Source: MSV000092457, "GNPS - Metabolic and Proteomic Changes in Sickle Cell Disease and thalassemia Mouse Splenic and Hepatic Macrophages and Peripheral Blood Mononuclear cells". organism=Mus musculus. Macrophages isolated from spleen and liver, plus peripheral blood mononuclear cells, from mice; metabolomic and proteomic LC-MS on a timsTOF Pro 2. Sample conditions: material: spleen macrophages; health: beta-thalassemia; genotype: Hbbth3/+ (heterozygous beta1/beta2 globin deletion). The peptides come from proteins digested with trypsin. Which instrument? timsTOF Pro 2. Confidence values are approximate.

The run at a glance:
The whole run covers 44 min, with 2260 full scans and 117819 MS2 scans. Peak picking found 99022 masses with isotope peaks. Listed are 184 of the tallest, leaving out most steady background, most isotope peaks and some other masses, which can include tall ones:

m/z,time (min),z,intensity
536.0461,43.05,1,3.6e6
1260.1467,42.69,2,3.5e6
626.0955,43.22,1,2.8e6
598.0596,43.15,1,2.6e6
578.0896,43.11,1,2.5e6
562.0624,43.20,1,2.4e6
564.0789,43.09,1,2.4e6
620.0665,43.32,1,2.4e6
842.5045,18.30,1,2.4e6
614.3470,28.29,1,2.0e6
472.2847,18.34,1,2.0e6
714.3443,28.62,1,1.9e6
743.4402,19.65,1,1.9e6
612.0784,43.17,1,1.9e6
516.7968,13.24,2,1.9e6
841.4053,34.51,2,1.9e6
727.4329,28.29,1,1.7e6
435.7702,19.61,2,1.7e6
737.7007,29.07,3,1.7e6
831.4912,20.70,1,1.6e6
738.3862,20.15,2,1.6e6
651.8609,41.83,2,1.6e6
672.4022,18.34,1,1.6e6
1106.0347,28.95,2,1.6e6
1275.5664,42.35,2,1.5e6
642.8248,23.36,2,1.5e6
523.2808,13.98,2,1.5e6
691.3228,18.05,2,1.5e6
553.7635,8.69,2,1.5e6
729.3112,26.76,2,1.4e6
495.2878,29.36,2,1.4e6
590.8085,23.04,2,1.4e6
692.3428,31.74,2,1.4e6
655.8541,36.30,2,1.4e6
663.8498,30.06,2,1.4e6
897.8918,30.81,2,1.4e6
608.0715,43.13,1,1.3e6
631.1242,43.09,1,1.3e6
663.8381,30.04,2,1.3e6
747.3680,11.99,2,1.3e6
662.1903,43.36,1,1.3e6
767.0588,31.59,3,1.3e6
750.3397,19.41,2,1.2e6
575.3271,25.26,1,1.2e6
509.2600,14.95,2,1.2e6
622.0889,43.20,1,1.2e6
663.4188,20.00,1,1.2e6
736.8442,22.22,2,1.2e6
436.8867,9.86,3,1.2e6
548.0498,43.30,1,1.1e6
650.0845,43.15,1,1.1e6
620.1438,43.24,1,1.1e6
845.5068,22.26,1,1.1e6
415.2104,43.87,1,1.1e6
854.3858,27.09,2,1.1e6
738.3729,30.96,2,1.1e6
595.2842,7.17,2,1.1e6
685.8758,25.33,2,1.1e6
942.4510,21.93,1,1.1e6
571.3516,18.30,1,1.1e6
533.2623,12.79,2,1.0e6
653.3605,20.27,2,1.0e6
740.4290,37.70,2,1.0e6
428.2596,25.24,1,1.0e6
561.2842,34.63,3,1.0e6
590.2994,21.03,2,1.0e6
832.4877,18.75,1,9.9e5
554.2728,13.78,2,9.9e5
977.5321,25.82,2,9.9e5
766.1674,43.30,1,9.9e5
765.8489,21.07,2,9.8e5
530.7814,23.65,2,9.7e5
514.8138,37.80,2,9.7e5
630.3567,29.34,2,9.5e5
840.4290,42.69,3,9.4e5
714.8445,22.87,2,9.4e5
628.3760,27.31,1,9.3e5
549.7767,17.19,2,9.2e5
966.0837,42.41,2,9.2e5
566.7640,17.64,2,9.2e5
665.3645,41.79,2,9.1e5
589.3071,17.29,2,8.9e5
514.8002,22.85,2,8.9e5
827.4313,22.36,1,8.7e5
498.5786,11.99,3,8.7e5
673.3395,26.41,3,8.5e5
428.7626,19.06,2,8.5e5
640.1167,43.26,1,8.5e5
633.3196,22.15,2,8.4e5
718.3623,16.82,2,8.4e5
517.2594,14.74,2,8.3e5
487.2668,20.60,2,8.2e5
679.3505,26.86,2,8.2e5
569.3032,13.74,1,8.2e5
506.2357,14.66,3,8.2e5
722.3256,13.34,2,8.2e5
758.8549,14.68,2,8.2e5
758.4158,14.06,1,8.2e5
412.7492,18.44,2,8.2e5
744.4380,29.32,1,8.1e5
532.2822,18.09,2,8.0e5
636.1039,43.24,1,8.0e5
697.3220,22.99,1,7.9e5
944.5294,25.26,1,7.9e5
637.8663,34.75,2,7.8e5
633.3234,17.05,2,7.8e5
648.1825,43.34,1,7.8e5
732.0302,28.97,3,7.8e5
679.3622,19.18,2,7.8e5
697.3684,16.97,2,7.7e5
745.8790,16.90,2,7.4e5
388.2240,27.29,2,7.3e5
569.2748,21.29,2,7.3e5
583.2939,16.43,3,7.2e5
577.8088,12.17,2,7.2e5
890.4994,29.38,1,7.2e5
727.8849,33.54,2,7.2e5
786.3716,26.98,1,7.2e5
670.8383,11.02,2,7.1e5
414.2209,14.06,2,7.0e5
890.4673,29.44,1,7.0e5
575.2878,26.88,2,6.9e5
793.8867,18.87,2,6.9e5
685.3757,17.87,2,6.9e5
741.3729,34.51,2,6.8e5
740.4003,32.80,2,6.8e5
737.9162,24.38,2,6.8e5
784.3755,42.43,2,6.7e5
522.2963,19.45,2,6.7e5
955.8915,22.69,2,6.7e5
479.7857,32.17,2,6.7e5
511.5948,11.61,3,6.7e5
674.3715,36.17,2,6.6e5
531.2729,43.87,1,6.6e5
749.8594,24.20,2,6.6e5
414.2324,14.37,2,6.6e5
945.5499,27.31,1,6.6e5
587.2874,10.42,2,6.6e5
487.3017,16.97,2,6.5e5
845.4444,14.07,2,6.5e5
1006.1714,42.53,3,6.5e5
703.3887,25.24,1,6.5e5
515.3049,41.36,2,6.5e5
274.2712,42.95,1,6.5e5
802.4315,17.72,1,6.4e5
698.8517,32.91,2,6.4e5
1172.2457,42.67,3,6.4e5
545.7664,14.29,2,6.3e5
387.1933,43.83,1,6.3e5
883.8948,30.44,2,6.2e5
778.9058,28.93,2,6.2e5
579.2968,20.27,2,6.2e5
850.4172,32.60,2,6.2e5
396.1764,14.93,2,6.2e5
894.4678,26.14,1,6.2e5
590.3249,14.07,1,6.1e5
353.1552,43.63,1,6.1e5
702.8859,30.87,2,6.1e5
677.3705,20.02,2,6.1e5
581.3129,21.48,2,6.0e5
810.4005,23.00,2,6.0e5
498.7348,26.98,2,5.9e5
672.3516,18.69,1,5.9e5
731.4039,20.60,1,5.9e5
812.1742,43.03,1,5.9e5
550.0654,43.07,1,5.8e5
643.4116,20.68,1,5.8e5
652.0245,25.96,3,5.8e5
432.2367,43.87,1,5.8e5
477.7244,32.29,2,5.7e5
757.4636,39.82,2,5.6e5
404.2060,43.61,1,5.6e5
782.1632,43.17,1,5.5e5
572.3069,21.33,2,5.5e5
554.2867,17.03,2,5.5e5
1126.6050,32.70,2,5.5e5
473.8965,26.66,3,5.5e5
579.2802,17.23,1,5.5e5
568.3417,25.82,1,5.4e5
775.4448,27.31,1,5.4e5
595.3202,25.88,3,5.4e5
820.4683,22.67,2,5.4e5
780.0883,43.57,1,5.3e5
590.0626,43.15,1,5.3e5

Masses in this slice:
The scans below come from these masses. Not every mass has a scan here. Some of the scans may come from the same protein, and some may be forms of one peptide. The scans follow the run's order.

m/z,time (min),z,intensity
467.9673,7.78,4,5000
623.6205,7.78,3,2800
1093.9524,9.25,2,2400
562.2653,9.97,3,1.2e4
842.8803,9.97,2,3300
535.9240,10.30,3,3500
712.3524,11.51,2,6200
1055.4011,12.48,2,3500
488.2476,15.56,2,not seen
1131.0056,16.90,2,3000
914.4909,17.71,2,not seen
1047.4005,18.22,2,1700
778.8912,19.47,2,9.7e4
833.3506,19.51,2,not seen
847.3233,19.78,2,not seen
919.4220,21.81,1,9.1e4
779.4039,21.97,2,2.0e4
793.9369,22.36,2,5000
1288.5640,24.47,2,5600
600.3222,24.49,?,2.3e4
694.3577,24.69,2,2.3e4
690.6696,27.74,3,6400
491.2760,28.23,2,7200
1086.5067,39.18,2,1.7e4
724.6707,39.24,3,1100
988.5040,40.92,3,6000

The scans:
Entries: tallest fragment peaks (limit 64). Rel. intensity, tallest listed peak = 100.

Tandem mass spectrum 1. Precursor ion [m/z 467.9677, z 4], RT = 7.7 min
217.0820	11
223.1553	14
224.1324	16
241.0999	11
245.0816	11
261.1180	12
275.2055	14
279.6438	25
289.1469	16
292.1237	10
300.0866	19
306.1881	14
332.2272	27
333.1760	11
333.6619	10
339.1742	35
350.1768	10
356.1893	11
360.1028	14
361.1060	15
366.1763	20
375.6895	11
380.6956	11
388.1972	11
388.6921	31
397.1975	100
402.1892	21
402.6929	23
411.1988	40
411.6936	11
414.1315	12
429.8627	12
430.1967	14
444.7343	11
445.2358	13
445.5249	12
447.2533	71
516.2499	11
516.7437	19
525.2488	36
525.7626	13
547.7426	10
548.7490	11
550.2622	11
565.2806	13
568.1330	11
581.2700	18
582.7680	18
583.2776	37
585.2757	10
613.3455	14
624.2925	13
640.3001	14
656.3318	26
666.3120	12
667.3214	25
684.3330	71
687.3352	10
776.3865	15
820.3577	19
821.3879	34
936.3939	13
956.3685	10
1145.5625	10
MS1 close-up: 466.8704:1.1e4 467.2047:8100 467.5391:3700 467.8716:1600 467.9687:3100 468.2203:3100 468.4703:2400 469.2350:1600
Candidate peptides: {"EARPETHLDEDEDGKK": 0.90}
What each peak is: 275.2055 y2 | 332.2272 y3 | 447.2533 y4 | 224.1324 y4²⁺ | 820.3577 y7 | 583.2776 b5 | 684.3330 b6 | 821.3879 b7 | 411.1988 b7²⁺ | 525.2488 b9²⁺ | 279.6438 y5-H2O²⁺ | 339.1742 b3-H2O | 565.2806 b5-H2O | 666.3120 b6-H2O | 333.6619 b6-H2O²⁺ | 402.1892 b7-H2O²⁺ | 402.6929 b7-NH3²⁺ | 516.2499 b9-H2O²⁺ | 516.7437 b9-NH3²⁺ | 581.2700 b10-NH3²⁺ | 656.3318 a6 | 360.1028 int DED | 366.1763 int HLD

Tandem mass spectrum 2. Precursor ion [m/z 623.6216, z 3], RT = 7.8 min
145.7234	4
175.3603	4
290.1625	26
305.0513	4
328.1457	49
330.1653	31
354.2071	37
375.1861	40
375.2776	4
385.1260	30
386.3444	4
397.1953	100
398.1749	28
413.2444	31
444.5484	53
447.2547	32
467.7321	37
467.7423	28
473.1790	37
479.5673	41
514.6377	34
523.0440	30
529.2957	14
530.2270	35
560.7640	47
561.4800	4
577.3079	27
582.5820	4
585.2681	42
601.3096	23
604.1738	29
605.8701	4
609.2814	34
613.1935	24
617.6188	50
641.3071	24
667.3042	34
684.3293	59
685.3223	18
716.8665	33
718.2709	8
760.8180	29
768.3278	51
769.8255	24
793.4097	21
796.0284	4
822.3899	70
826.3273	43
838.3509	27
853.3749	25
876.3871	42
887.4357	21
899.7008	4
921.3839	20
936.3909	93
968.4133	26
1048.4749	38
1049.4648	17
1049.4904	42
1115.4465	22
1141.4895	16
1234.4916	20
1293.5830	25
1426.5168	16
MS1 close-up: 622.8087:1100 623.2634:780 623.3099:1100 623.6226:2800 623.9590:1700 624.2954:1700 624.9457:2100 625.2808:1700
Candidate peptides: {"EARPETHLDEDEDGKK": 0.90}
What each peak is: 447.2547 y4 | 1048.4749 y9 | 684.3293 b6 | 467.7423 b8²⁺ | 1049.4904 b9 | 1293.5830 b11 | 667.3042 b6-NH3 | 760.8180 b13-NH3²⁺ | 853.3749 b15-NH3²⁺ | 617.6188 prec-H2O³⁺

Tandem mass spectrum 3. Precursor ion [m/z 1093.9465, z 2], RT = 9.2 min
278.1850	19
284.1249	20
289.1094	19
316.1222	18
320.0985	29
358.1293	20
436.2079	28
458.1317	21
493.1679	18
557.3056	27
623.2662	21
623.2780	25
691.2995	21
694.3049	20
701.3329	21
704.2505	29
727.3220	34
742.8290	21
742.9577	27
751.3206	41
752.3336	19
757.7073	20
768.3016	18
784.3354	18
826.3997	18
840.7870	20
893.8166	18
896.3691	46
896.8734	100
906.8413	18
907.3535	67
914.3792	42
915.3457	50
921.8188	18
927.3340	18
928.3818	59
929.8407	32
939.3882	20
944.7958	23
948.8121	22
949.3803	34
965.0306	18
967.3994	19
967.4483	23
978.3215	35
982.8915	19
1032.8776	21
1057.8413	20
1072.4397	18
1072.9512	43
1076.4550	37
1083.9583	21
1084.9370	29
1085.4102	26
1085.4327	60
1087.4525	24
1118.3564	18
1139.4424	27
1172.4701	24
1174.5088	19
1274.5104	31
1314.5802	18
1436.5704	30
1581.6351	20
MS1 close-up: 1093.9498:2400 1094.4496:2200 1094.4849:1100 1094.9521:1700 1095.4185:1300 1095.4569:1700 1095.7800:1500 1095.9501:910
Candidate peptides: {"GDVEMLC(cam)GGPPC(cam)QGFSGM(ox)NR isolated at M+2": 0.45}
What each peak is: 727.3220 y6 | 784.3354 y7 | 1072.4397 y9 | 1083.9583 prec-H2O²⁺

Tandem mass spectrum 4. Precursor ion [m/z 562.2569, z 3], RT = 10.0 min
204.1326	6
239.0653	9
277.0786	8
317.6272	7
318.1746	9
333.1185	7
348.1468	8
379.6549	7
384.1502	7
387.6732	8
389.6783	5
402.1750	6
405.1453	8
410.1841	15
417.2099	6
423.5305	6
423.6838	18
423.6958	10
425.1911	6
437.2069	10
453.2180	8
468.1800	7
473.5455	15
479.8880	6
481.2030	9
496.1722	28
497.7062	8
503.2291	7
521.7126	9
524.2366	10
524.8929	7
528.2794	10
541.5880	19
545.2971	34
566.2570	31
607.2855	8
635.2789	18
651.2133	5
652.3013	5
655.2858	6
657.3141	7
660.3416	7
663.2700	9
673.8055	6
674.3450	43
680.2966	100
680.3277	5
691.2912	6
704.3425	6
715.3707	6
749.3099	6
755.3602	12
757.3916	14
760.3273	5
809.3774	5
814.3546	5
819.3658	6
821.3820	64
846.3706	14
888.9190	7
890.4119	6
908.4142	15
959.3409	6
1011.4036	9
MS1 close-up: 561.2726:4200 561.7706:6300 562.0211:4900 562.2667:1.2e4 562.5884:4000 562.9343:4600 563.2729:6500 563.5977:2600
Candidate peptides: {"AIHDENPSM(ox)EGGINGK": 0.99}
What each peak is: 204.1326 y2 | 318.1746 y3 | 545.2971 y6 | 674.3450 y7 | 821.3820 y8 | 908.4142 y9 | 503.2291 y10²⁺ | 437.2069 b4 | 566.2570 b5 | 680.2966 b6 | 1011.4036 b9 | 528.2794 y6-NH3 | 657.3141 y7-NH3 | 890.4119 y9-H2O | 663.2700 b6-NH3 | 760.3273 b7-NH3 | 846.3706 b8-H2O | 423.6958 b8-H2O²⁺ | 497.7062 b9-NH3²⁺ | 652.3013 a6 | 496.1722 int HDEN

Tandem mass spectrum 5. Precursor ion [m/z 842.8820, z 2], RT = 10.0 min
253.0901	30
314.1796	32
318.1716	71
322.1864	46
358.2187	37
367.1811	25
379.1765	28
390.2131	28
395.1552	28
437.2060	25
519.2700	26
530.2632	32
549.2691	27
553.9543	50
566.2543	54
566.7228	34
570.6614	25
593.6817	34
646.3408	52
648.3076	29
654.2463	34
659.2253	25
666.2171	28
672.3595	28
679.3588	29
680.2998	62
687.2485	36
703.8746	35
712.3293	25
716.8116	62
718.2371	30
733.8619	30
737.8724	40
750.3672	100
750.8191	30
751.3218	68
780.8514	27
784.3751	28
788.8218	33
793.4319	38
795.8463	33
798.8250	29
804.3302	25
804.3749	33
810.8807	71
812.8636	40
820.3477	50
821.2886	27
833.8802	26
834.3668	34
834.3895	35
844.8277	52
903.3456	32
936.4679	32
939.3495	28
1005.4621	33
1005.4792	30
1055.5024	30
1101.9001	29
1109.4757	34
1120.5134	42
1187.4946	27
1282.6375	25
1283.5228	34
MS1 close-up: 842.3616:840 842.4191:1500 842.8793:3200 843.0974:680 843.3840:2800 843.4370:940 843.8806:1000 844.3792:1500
The same neutral mass as scan 4, in a different charge state and at about the same time. Shared peaks include scan 4's b4, b5, b6 and y3.
Candidate peptides: {"AIHDENPSM(ox)EGGINGK": 0.90}
What each peak is: 318.1716 y3 | 1005.4621 y10 | 750.8191 y14²⁺ | 322.1864 b3 | 437.2060 b4 | 566.2543 b5 | 680.2998 b6 | 1055.5024 y11-CH4SO | 810.8807 prec-CH4SO²⁺ | 833.8802 prec-H2O²⁺ | 834.3668 prec-NH3²⁺ | 834.3895 prec-H2O²⁺ iso1

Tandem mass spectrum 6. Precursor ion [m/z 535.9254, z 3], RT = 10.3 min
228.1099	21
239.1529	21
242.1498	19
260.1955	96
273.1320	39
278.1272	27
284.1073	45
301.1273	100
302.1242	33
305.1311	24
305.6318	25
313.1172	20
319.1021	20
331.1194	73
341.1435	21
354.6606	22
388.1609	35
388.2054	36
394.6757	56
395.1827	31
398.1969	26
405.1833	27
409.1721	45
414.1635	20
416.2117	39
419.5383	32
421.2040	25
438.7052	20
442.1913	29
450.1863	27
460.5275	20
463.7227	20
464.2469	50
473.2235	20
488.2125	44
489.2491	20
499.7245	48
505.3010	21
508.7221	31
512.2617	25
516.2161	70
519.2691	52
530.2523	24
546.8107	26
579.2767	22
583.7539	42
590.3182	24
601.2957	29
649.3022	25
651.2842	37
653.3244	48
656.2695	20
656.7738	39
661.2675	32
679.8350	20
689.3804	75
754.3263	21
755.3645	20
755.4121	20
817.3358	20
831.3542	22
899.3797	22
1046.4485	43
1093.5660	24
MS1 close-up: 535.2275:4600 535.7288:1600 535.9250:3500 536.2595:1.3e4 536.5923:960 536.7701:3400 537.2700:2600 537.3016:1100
Candidate peptides: {"YHSQYHTVAGSDIK": 0.99}
What each peak is: 260.1955 y2 | 519.2691 y5 | 590.3182 y6 | 689.3804 y7 | 464.2469 y9²⁺ | 653.3244 y12²⁺ | 301.1273 b2 | 388.1609 b3 | 516.2161 b4 | 601.2957 y11-NH3²⁺ | 661.2675 b5-H2O | 899.3797 b7-H2O | 450.1863 b7-H2O²⁺ | 499.7245 b8-H2O²⁺ | 273.1320 a2 | 530.2523 prec-NH3³⁺

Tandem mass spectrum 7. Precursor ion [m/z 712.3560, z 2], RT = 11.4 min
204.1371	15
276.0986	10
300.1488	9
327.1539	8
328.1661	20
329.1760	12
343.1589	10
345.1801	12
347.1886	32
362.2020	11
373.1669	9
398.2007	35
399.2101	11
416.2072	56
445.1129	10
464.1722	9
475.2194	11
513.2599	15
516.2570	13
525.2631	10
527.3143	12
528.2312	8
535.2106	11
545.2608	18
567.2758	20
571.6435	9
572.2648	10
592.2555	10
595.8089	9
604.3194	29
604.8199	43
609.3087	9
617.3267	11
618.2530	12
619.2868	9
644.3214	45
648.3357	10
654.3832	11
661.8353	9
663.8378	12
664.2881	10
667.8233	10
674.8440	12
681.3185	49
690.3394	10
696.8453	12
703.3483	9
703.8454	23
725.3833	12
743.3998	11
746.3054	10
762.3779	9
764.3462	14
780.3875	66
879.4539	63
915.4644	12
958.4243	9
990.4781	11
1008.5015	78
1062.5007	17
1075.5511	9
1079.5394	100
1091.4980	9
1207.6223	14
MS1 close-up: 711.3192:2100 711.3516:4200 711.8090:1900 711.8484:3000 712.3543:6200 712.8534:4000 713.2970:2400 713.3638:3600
Candidate peptides: {"TDKAEVVNGYEAK": 0.99}
What each peak is: 347.1886 y3 | 567.2758 y5 | 681.3185 y6 | 780.3875 y7 | 879.4539 y8 | 1008.5015 y9 | 1079.5394 y10 | 1207.6223 y11 | 604.3194 y11²⁺ | 661.8353 y12²⁺ | 345.1801 b3 | 416.2072 b4 | 545.2608 b5 | 644.3214 b6 | 743.3998 b7 | 329.1760 y3-H2O | 664.2881 y6-NH3 | 762.3779 y7-H2O | 990.4781 y9-H2O | 1062.5007 y10-NH3 | 595.8089 y11-NH3²⁺ | 398.2007 b4-H2O | 528.2312 b5-NH3 | 725.3833 b7-H2O | 703.3483 prec-H2O²⁺ | 703.8454 prec-NH3²⁺

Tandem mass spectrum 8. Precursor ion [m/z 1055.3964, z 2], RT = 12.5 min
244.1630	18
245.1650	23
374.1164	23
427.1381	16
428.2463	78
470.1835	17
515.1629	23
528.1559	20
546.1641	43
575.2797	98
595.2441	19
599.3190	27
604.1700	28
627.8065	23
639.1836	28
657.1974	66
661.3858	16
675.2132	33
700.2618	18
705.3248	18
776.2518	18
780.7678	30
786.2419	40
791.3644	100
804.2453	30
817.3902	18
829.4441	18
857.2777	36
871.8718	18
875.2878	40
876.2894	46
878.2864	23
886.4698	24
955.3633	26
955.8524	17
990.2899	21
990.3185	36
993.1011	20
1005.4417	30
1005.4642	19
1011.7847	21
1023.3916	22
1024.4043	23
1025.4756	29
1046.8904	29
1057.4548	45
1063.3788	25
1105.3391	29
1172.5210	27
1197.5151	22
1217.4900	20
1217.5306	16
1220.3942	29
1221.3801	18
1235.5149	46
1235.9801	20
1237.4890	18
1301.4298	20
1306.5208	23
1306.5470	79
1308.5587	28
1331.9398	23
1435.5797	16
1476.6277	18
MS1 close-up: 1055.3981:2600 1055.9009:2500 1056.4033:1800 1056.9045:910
Candidate peptides: {"EADDDEEADDDVSEM(ox)PSPK": 0.99}
What each peak is: 244.1630 y2 | 428.2463 y4 | 575.2797 y5 | 791.3644 y7 | 1005.4642 y9 | 1235.5149 y11 | 1306.5470 y12 | 1435.5797 y13 | 955.3633 y17²⁺ | 546.1641 b5 | 675.2132 b6 | 804.2453 b7 | 875.2878 b8 | 990.3185 b9 | 1105.3391 b10 | 1220.3942 b11 | 1217.4900 y11-H2O | 528.1559 b5-H2O | 657.1974 b6-H2O | 786.2419 b7-H2O | 857.2777 b8-H2O | 1301.4298 b12-H2O | 776.2518 a7 | 1046.8904 prec-NH3²⁺ | 374.1164 int DEE

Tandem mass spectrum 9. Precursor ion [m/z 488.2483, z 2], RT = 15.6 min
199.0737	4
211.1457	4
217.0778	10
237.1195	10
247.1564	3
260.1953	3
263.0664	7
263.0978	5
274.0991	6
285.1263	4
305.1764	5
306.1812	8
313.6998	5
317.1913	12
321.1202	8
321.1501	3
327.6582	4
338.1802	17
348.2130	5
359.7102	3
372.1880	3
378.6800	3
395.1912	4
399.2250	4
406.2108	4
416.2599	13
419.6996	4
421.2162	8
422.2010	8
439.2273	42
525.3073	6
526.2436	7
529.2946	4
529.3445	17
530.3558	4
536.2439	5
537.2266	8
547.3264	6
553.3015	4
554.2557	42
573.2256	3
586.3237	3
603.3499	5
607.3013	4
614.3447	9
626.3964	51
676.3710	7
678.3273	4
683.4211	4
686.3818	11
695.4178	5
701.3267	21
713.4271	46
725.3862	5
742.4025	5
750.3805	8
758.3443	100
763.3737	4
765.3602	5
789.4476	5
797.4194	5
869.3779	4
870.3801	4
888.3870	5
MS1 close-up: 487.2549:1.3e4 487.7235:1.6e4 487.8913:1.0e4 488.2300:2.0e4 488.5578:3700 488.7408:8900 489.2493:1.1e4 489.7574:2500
Candidate peptides: {"DM(ox)SPLVAAR": 0.99}
What each peak is: 317.1913 y3 | 416.2599 y4 | 529.3445 y5 | 626.3964 y6 | 313.6998 y6²⁺ | 713.4271 y7 | 263.0664 b2 | 695.4178 y7-H2O | 348.2130 y7-H2O²⁺
Probable co-eluting peptide: SEGFDTYR, 2+, precursor 487.71. Ions: 338.1802 y2 | 439.2273 y3 | 554.2557 y4 | 701.3267 y5 | 758.3443 y6

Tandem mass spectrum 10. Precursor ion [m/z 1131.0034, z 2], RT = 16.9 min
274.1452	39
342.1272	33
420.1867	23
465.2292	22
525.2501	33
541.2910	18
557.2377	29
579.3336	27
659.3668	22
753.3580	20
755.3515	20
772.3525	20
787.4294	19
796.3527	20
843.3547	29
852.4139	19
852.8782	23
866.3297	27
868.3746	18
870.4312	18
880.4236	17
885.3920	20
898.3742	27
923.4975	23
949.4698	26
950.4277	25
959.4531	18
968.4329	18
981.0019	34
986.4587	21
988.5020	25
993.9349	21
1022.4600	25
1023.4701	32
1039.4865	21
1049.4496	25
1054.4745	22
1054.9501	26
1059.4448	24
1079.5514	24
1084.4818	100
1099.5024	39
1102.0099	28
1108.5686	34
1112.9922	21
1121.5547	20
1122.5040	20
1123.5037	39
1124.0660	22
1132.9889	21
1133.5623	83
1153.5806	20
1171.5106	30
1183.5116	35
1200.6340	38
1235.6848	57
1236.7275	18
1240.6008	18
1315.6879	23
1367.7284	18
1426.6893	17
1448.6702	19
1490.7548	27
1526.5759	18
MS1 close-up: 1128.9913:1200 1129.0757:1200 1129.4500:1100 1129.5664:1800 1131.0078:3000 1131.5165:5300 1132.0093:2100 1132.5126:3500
Candidate peptides: {"YQQHPEDAVDEPQM(ox)LTSEK": 0.90}
What each peak is: 852.4139 y7 | 949.4698 y8 | 852.8782 y15²⁺ | 420.1867 b3 | 557.2377 b4 | 898.3742 b7 | 1183.5116 b10 | 1049.4496 b18-NH3²⁺ | 1122.5040 prec-NH3²⁺

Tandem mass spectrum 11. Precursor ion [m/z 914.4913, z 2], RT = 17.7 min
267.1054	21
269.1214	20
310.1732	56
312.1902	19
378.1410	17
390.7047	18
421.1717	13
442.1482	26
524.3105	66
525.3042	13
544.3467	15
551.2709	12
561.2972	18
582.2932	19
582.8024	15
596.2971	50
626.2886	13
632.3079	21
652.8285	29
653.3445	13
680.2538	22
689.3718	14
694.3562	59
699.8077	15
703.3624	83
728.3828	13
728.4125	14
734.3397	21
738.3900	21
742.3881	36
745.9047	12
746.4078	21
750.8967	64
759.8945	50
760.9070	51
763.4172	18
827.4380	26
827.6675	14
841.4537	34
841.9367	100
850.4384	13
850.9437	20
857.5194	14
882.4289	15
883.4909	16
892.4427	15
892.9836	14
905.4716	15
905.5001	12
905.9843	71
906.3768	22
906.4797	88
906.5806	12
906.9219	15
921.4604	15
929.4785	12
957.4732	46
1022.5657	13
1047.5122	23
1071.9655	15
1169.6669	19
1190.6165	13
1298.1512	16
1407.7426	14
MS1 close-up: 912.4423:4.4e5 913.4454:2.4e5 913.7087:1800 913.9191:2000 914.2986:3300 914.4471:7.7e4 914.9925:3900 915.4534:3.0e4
Candidate peptides: {"NTSSNRPLSPHLTIYK": 0.90}
What each peak is: 310.1732 y2 | 524.3105 y4 | 763.4172 y13²⁺ | 957.4732 b9 | 596.2971 b11²⁺ | 652.8285 b12²⁺ | 703.3624 b13²⁺ | 759.8945 b14²⁺ | 694.3562 b13-H2O²⁺ | 750.8967 b14-H2O²⁺ | 929.4785 a9 | 905.4716 prec-H2O²⁺ | 905.9843 prec-NH3²⁺ | 906.4797 prec-NH3²⁺ iso1

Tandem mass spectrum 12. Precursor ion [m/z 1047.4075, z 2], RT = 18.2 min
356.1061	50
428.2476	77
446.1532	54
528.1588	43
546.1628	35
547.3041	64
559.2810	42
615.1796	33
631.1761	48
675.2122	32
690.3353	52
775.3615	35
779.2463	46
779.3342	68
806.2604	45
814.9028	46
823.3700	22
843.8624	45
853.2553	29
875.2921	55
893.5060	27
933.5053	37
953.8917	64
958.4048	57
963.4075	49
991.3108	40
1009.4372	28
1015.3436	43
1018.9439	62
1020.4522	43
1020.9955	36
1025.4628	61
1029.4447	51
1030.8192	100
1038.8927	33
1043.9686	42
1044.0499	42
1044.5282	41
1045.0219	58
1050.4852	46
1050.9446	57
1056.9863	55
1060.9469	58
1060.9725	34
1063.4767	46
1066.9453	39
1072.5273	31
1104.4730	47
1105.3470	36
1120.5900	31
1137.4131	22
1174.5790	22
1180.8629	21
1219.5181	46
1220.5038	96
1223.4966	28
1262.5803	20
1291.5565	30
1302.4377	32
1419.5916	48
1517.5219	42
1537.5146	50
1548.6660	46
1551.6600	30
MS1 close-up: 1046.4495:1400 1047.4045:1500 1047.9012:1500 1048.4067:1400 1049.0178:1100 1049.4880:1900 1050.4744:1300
Against scan 8, the neutral mass is about 15.98 Da lighter. The peaks in common include scan 8's b5, b6, b8, b10 and y4. Shifted by that mass: scan 8's y11 to 1219.5181, y13 to 1419.5916.
Candidate peptides: {"EADDDEEADDDVSEMPSPK": 0.90}
What each peak is: 428.2476 y4 | 559.2810 y5 | 775.3615 y7 | 1104.4730 y10 | 1219.5181 y11 | 1419.5916 y13 | 1548.6660 y14 | 546.1628 b5 | 675.2122 b6 | 875.2921 b8 | 1105.3470 b10 | 528.1588 b5-H2O | 1517.5219 b14-H2O | 1038.8927 prec-NH3²⁺

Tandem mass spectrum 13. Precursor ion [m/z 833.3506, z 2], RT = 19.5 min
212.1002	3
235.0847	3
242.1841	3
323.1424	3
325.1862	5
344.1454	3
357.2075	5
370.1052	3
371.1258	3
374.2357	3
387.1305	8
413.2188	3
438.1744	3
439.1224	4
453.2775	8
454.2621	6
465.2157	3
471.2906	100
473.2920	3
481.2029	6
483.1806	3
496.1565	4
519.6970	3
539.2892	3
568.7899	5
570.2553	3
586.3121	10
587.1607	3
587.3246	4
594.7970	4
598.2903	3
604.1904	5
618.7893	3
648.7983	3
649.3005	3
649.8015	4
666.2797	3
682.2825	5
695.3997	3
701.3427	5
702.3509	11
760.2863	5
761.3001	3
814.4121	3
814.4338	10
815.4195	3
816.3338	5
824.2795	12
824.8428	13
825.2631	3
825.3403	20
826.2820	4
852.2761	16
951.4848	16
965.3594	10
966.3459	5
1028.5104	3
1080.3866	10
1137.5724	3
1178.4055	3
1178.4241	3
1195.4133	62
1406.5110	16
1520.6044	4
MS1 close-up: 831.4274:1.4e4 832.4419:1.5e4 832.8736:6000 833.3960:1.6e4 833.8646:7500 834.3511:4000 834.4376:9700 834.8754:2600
Candidate peptides: unidentified

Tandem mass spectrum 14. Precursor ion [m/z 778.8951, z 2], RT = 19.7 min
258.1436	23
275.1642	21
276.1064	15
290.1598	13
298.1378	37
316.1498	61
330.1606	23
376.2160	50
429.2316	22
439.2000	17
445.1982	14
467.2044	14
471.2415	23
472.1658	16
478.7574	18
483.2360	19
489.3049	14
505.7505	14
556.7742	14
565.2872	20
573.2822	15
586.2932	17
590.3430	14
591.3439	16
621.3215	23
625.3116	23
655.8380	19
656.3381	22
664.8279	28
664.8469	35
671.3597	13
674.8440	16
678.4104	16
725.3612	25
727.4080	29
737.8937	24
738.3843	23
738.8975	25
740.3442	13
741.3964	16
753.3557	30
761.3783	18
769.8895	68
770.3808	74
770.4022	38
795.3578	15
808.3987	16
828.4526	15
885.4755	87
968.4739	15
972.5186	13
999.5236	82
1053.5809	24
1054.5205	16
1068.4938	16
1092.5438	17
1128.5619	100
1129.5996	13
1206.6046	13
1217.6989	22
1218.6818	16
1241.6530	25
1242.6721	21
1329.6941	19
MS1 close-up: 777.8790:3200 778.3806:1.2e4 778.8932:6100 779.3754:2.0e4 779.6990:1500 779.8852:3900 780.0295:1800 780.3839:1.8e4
Candidate peptides: {"DLSLENGTHTLTQK": 0.99}
What each peak is: 376.2160 y3 | 489.3049 y4 | 590.3430 y5 | 727.4080 y6 | 828.4526 y7 | 885.4755 y8 | 999.5236 y9 | 1128.5619 y10 | 1241.6530 y11 | 621.3215 y11²⁺ | 664.8469 y12²⁺ | 316.1498 b3 | 429.2316 b4 | 1068.4938 b10 | 258.1436 y2-NH3 | 655.8380 y12-H2O²⁺ | 656.3381 y12-NH3²⁺ | 298.1378 b3-H2O | 769.8895 prec-H2O²⁺ | 770.3808 prec-NH3²⁺

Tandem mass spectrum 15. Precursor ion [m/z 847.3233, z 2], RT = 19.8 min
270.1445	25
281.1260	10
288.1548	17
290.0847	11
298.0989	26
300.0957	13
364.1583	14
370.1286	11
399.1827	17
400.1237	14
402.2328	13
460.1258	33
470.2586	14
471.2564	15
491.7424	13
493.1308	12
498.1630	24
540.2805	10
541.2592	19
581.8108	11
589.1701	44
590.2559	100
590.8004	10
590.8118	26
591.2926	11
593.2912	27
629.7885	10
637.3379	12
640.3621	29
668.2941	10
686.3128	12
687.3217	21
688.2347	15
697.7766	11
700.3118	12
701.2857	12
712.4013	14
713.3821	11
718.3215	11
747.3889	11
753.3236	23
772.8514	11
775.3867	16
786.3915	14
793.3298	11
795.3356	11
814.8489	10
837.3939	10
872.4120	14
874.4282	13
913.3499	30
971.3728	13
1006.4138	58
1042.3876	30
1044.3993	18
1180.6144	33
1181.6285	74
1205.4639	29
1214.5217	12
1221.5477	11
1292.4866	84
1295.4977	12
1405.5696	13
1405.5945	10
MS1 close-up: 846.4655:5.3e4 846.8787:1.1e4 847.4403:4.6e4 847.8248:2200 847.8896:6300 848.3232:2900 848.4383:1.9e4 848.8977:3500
Candidate peptides: {"C(pyrocam)GVC(cam)EVC(cam)QQPEC(cam)GK": 0.70}
What each peak is: 364.1583 y3 | 590.2559 y5 | 718.3215 y6 | 1006.4138 y8 | 697.7766 y11²⁺ | 300.0957 b3 | 460.1258 b4 | 589.1701 b5 | 688.2347 b6 | 700.3118 y6-H2O | 701.2857 y6-NH3

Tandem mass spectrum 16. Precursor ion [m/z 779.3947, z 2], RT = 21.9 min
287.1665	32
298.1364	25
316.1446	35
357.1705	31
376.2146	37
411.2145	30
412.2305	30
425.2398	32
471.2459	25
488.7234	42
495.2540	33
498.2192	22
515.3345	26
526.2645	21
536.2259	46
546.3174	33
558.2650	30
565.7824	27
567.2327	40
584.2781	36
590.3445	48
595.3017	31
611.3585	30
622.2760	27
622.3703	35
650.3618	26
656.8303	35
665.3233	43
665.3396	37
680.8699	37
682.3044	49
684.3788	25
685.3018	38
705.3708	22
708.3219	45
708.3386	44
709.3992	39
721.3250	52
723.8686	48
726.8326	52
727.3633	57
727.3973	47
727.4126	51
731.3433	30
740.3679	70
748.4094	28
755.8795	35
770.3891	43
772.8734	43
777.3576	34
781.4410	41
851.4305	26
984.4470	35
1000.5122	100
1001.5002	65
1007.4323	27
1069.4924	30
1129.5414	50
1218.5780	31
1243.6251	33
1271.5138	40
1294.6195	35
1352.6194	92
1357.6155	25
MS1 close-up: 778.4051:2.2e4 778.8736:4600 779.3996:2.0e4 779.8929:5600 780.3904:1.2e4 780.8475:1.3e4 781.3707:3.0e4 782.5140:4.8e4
Compared with scan 14, this peptide measures about 1.00 Da heavier. Shared peaks include scan 14's b3, y3, y5 and y6. Shifted by that mass, divided by the ion's charge: scan 14's b10 to 1069.4924, y9 to 1000.5122, y10 to 1129.5414, y12²⁺ to 665.3396.
Candidate peptides: {"DLSLEN(deam)GTHTLTQK": 0.95}
What each peak is: 376.2146 y3 | 590.3445 y5 | 727.4126 y6 | 1000.5122 y9 | 1129.5414 y10 | 665.3396 y12²⁺ | 316.1446 b3 | 1069.4924 b10 | 709.3992 y6-H2O | 656.8303 y12-NH3²⁺ | 298.1364 b3-H2O | 770.3891 prec-H2O²⁺

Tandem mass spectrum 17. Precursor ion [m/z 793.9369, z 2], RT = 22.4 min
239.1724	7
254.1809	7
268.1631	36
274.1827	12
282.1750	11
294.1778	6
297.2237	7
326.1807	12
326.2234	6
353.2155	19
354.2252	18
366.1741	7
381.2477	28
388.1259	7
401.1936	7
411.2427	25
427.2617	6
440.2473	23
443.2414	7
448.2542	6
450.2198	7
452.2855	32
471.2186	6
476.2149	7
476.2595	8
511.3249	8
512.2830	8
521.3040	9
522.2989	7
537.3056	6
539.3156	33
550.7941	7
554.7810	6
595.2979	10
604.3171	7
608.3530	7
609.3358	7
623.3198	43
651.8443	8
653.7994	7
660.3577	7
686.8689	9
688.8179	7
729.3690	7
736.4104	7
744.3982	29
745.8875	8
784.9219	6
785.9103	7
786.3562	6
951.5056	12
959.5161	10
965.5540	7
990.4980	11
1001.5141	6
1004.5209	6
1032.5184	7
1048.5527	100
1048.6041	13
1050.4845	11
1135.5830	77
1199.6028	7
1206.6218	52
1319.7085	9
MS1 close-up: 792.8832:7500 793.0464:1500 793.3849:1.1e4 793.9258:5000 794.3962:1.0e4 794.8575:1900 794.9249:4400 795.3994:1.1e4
Candidate peptides: {"VPALASPAGSLPDHVR": 0.99}
What each peak is: 274.1827 y2 | 411.2427 y3 | 623.3198 y5 | 736.4104 y6 | 951.5056 y9 | 476.2595 y9²⁺ | 1048.5527 y10 | 1135.5830 y11 | 1206.6218 y12 | 1319.7085 y13 | 660.3577 y13²⁺ | 744.3982 y15²⁺ | 268.1631 b3 | 381.2477 b4 | 452.2855 b5 | 539.3156 b6 | 595.2979 y12-NH3²⁺ | 651.8443 y13-NH3²⁺ | 686.8689 y14-H2O²⁺ | 521.3040 b6-H2O | 511.3249 a6 | 784.9219 prec-H2O²⁺ | 353.2155 int PALA | 440.2473 int PALAS | 537.3056 int PALASP

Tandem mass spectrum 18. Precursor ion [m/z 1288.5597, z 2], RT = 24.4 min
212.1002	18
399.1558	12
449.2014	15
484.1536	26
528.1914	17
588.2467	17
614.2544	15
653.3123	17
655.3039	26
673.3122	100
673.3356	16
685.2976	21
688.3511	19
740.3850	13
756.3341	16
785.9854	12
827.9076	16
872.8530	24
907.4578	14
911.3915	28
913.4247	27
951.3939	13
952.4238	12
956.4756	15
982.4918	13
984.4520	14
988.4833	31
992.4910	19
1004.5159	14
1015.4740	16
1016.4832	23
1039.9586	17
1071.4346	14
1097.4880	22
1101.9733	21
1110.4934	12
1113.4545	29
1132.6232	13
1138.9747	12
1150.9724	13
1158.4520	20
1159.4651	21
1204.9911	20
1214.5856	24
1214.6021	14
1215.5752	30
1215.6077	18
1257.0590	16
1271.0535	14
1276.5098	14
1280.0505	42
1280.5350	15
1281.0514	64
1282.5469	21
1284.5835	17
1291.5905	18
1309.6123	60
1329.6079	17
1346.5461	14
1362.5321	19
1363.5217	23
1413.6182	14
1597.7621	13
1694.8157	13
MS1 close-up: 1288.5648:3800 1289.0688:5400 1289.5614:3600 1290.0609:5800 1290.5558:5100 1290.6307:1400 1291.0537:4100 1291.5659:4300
Candidate peptides: {"APSENWAM(ox)EGGTDPETTLPGAEDGK": 0.90}
What each peak is: 673.3122 y7 | 988.4833 y10 | 1214.5856 y12 | 1329.6079 y13 | 685.2976 b6 | 756.3341 b7 | 1362.5321 b13 | 655.3039 y7-H2O | 1413.6182 y14-NH3 | 1071.4346 b10-H2O | 1280.0505 prec-NH3²⁺ | 614.2544 int PSENW

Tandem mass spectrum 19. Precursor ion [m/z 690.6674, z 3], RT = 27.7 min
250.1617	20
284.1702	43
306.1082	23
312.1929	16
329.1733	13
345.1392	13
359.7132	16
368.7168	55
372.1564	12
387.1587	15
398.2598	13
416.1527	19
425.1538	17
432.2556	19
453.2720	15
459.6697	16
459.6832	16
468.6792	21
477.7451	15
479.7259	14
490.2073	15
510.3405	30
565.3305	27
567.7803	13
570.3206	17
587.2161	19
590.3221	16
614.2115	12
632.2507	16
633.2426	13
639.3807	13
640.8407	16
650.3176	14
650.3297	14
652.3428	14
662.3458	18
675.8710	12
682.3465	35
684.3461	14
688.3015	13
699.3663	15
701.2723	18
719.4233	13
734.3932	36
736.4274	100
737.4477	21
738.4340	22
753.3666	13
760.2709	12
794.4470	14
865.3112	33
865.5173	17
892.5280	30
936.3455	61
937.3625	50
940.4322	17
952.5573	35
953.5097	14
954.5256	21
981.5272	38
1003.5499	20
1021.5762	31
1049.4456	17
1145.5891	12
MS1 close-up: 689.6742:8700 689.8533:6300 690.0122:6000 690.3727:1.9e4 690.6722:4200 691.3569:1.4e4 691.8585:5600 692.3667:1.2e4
Candidate peptides: {"DYHNTSM(ox)ALEGVPELLHK": 0.99}
What each peak is: 284.1702 y2 | 510.3405 y4 | 639.3807 y5 | 736.4274 y6 | 368.7168 y6²⁺ | 892.5280 y8 | 1021.5762 y9 | 416.1527 b3 | 865.3112 b7 | 936.3455 b8 | 468.6792 b8²⁺ | 1049.4456 b9 | 359.7132 y6-H2O²⁺ | 1003.5499 y9-H2O | 614.2115 b5-NH3 | 459.6697 b8-H2O²⁺ | 306.1082 int SM(ox)A | 453.2720 int PELL

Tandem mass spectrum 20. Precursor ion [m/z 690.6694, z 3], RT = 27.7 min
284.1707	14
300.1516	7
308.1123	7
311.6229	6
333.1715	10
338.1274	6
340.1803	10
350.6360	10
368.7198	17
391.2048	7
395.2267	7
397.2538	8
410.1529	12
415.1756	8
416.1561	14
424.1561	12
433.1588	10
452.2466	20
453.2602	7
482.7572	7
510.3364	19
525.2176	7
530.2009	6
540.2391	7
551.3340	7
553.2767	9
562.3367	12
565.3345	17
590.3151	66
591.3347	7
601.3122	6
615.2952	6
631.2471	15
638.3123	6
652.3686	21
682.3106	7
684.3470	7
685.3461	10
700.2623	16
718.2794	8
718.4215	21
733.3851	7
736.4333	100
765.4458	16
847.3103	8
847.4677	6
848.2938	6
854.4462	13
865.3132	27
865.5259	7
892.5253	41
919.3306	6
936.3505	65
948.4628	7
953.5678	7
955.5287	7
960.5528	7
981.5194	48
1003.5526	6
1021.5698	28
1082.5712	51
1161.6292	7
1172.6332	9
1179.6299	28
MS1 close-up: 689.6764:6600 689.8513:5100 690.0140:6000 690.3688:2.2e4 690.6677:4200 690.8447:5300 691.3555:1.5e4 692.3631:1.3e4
Same precursor as scan 19 and at about the same time. The peaks in common include that scan's b7, b8, y2, y4, y6, y6²⁺, y8 and y9.
Candidate peptides: {"DYHNTSM(ox)ALEGVPELLHK": 0.99}
What each peak is: 284.1707 y2 | 397.2538 y3 | 510.3364 y4 | 736.4333 y6 | 368.7198 y6²⁺ | 892.5253 y8 | 1021.5698 y9 | 416.1561 b3 | 530.2009 b4 | 631.2471 b5 | 718.2794 b6 | 865.3132 b7 | 433.1588 b7²⁺ | 936.3505 b8 | 525.2176 b9²⁺ | 718.4215 y6-H2O | 1003.5526 y9-H2O | 700.2623 b6-H2O | 350.6360 b6-H2O²⁺ | 847.3103 b7-H2O | 848.2938 b7-NH3 | 424.1561 b7-H2O²⁺ | 919.3306 b8-NH3
Probable co-eluting peptide: TTPTSELSLGFTK, 2+, precursor 691.36. Ions: 395.2267 y3 | 452.2466 y4 | 565.3345 y5 | 652.3686 y6 | 765.4458 y7 | 981.5194 y9 | 1082.5712 y10 | 1179.6299 y11

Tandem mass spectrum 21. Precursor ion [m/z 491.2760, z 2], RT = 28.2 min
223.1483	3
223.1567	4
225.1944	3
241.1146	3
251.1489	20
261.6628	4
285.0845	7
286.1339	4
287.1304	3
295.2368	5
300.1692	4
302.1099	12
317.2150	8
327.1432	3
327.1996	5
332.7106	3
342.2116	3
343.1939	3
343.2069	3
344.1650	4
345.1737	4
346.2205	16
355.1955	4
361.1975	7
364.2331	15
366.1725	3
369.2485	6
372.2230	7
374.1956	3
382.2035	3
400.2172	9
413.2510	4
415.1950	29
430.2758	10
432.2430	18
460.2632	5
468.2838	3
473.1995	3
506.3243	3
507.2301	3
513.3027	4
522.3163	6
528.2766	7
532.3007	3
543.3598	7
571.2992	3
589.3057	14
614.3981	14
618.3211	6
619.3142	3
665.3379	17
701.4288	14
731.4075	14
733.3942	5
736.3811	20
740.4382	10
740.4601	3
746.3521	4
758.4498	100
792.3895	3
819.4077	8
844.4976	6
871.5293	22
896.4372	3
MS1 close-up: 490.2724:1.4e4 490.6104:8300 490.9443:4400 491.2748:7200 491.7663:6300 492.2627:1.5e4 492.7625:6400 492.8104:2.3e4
Candidate peptides: {"HLLWDLGK": 0.99}
What each peak is: 317.2150 y3 | 432.2430 y4 | 618.3211 y5 | 731.4075 y6 | 251.1489 b2 | 364.2331 b3 | 665.3379 b5 | 346.2205 b3-H2O | 532.3007 b4-H2O | 223.1567 a2 | 413.2510 int LLW | 415.1950 int LWD | 528.2766 int LLWD

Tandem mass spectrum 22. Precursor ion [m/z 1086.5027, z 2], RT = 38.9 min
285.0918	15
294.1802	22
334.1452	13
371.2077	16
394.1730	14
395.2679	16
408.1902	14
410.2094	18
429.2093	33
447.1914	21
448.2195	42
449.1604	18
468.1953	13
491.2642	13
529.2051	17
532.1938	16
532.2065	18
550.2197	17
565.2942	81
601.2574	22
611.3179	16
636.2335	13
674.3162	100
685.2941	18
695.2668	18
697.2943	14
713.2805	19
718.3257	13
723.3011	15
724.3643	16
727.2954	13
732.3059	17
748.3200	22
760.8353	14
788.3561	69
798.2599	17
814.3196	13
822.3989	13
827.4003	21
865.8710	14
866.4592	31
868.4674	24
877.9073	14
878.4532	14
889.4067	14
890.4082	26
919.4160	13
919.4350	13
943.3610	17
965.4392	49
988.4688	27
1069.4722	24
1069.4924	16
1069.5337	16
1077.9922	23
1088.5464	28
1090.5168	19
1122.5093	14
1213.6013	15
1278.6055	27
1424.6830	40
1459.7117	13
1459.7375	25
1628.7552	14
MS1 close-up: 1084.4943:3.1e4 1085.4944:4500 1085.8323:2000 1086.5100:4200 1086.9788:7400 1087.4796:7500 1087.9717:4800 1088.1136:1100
Candidate peptides: {"LEWDGFFSTTVTNPEPM(ox)GK": 0.99}
What each peak is: 448.2195 y4 | 674.3162 y6 | 788.3561 y7 | 889.4067 y8 | 988.4688 y9 | 1424.6830 y13 | 1628.7552 y15 | 965.4392 y17²⁺ | 429.2093 b3 | 601.2574 b5 | 748.3200 b6 | 334.1452 y3-NH3 | 1213.6013 y12-CH4SO | 1077.9922 prec-NH3²⁺
Probable co-eluting peptide: FADDTYTESYISTIGVDFK, 2+, precursor 1086.51. Ions: 294.1802 y2 | 565.2942 y5 | 814.3196 b7 | 866.4592 y8 | 943.3610 b8

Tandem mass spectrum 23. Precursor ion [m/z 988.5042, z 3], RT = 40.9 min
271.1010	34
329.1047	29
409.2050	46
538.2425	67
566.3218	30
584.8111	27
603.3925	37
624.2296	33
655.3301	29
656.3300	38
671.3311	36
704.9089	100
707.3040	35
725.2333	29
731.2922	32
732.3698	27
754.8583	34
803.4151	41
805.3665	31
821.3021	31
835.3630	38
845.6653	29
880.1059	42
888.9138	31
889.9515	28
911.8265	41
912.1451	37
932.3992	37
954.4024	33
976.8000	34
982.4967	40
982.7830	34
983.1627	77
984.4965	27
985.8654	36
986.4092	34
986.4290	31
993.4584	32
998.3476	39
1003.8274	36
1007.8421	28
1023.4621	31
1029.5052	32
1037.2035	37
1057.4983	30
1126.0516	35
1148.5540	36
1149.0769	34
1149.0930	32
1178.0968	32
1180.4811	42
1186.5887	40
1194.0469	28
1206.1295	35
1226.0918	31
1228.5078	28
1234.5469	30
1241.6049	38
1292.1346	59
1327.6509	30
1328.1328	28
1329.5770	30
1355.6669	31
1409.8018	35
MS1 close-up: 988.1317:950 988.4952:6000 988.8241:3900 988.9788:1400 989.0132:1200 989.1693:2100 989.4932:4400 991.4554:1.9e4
Candidate peptides: no reliable match

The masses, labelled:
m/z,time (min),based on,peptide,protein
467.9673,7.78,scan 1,EARPETHLDEDEDGKK,Dnmt1
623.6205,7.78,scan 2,EARPETHLDEDEDGKK,Dnmt1
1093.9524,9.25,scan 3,GDVEMLC(cam)GGPPC(cam)QGFSGM(ox)NR isolated at M+2 (only a guess),"Dnmt1, if the peptide is right"
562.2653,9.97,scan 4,AIHDENPSM(ox)EGGINGK,Dnmt1
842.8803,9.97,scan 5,AIHDENPSM(ox)EGGINGK,Dnmt1
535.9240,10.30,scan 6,YHSQYHTVAGSDIK,Pi4ka
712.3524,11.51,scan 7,TDKAEVVNGYEAK,Ankrd13a
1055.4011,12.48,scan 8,EADDDEEADDDVSEM(ox)PSPK,Dnmt1
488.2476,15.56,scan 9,DM(ox)SPLVAAR,Dnmt1
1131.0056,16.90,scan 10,YQQHPEDAVDEPQM(ox)LTSEK,Dnmt1
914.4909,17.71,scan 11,NTSSNRPLSPHLTIYK,Sdhc
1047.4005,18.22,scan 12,EADDDEEADDDVSEMPSPK,Dnmt1
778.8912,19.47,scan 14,DLSLENGTHTLTQK,Dnmt1
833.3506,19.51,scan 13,no label,-
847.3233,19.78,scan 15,C(pyrocam)GVC(cam)EVC(cam)QQPEC(cam)GK (uncertain),"Dnmt1, if the peptide is right"
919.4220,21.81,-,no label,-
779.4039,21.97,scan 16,DLSLEN(deam)GTHTLTQK,Dnmt1
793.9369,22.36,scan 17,VPALASPAGSLPDHVR,Dnmt1
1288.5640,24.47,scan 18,APSENWAM(ox)EGGTDPETTLPGAEDGK,Dnmt1
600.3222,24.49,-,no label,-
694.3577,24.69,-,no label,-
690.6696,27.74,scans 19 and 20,DYHNTSM(ox)ALEGVPELLHK,Ankrd13a
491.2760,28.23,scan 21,HLLWDLGK,Sdhc
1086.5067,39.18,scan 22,LEWDGFFSTTVTNPEPM(ox)GK,Dnmt1
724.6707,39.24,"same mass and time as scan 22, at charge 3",LEWDGFFSTTVTNPEPM(ox)GK,Dnmt1
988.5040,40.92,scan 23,no label,-

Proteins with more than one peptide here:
- Scans 1, 2, 4, 5, 8, 9, 10, 12, 14, 16, 17, 18 and 22: 9 peptides of DNA (cytosine-5)-methyltransferase 1 (Dnmt1, P13864). These scans cover residues 10-25, 89-102, 261-276, 373-391, 447-462, 701-719, 841-865, 1419-1427 and 1519-1537 of its 1620 residues. Scans 3 and 15 may belong here too.
- Scans 7, 19 and 20: 2 peptides of Ankyrin repeat domain-containing protein 13A (Ankrd13a, Q80UP5). These scans cover residues 98-115 and 255-267 of its 588 residues.
- Scans 11 and 21: 2 peptides of Succinate dehydrogenase cytochrome b560 subunit, mitochondrial (Sdhc, Q9CZB0). These scans cover residues 45-60 and 134-141 of its 169 residues.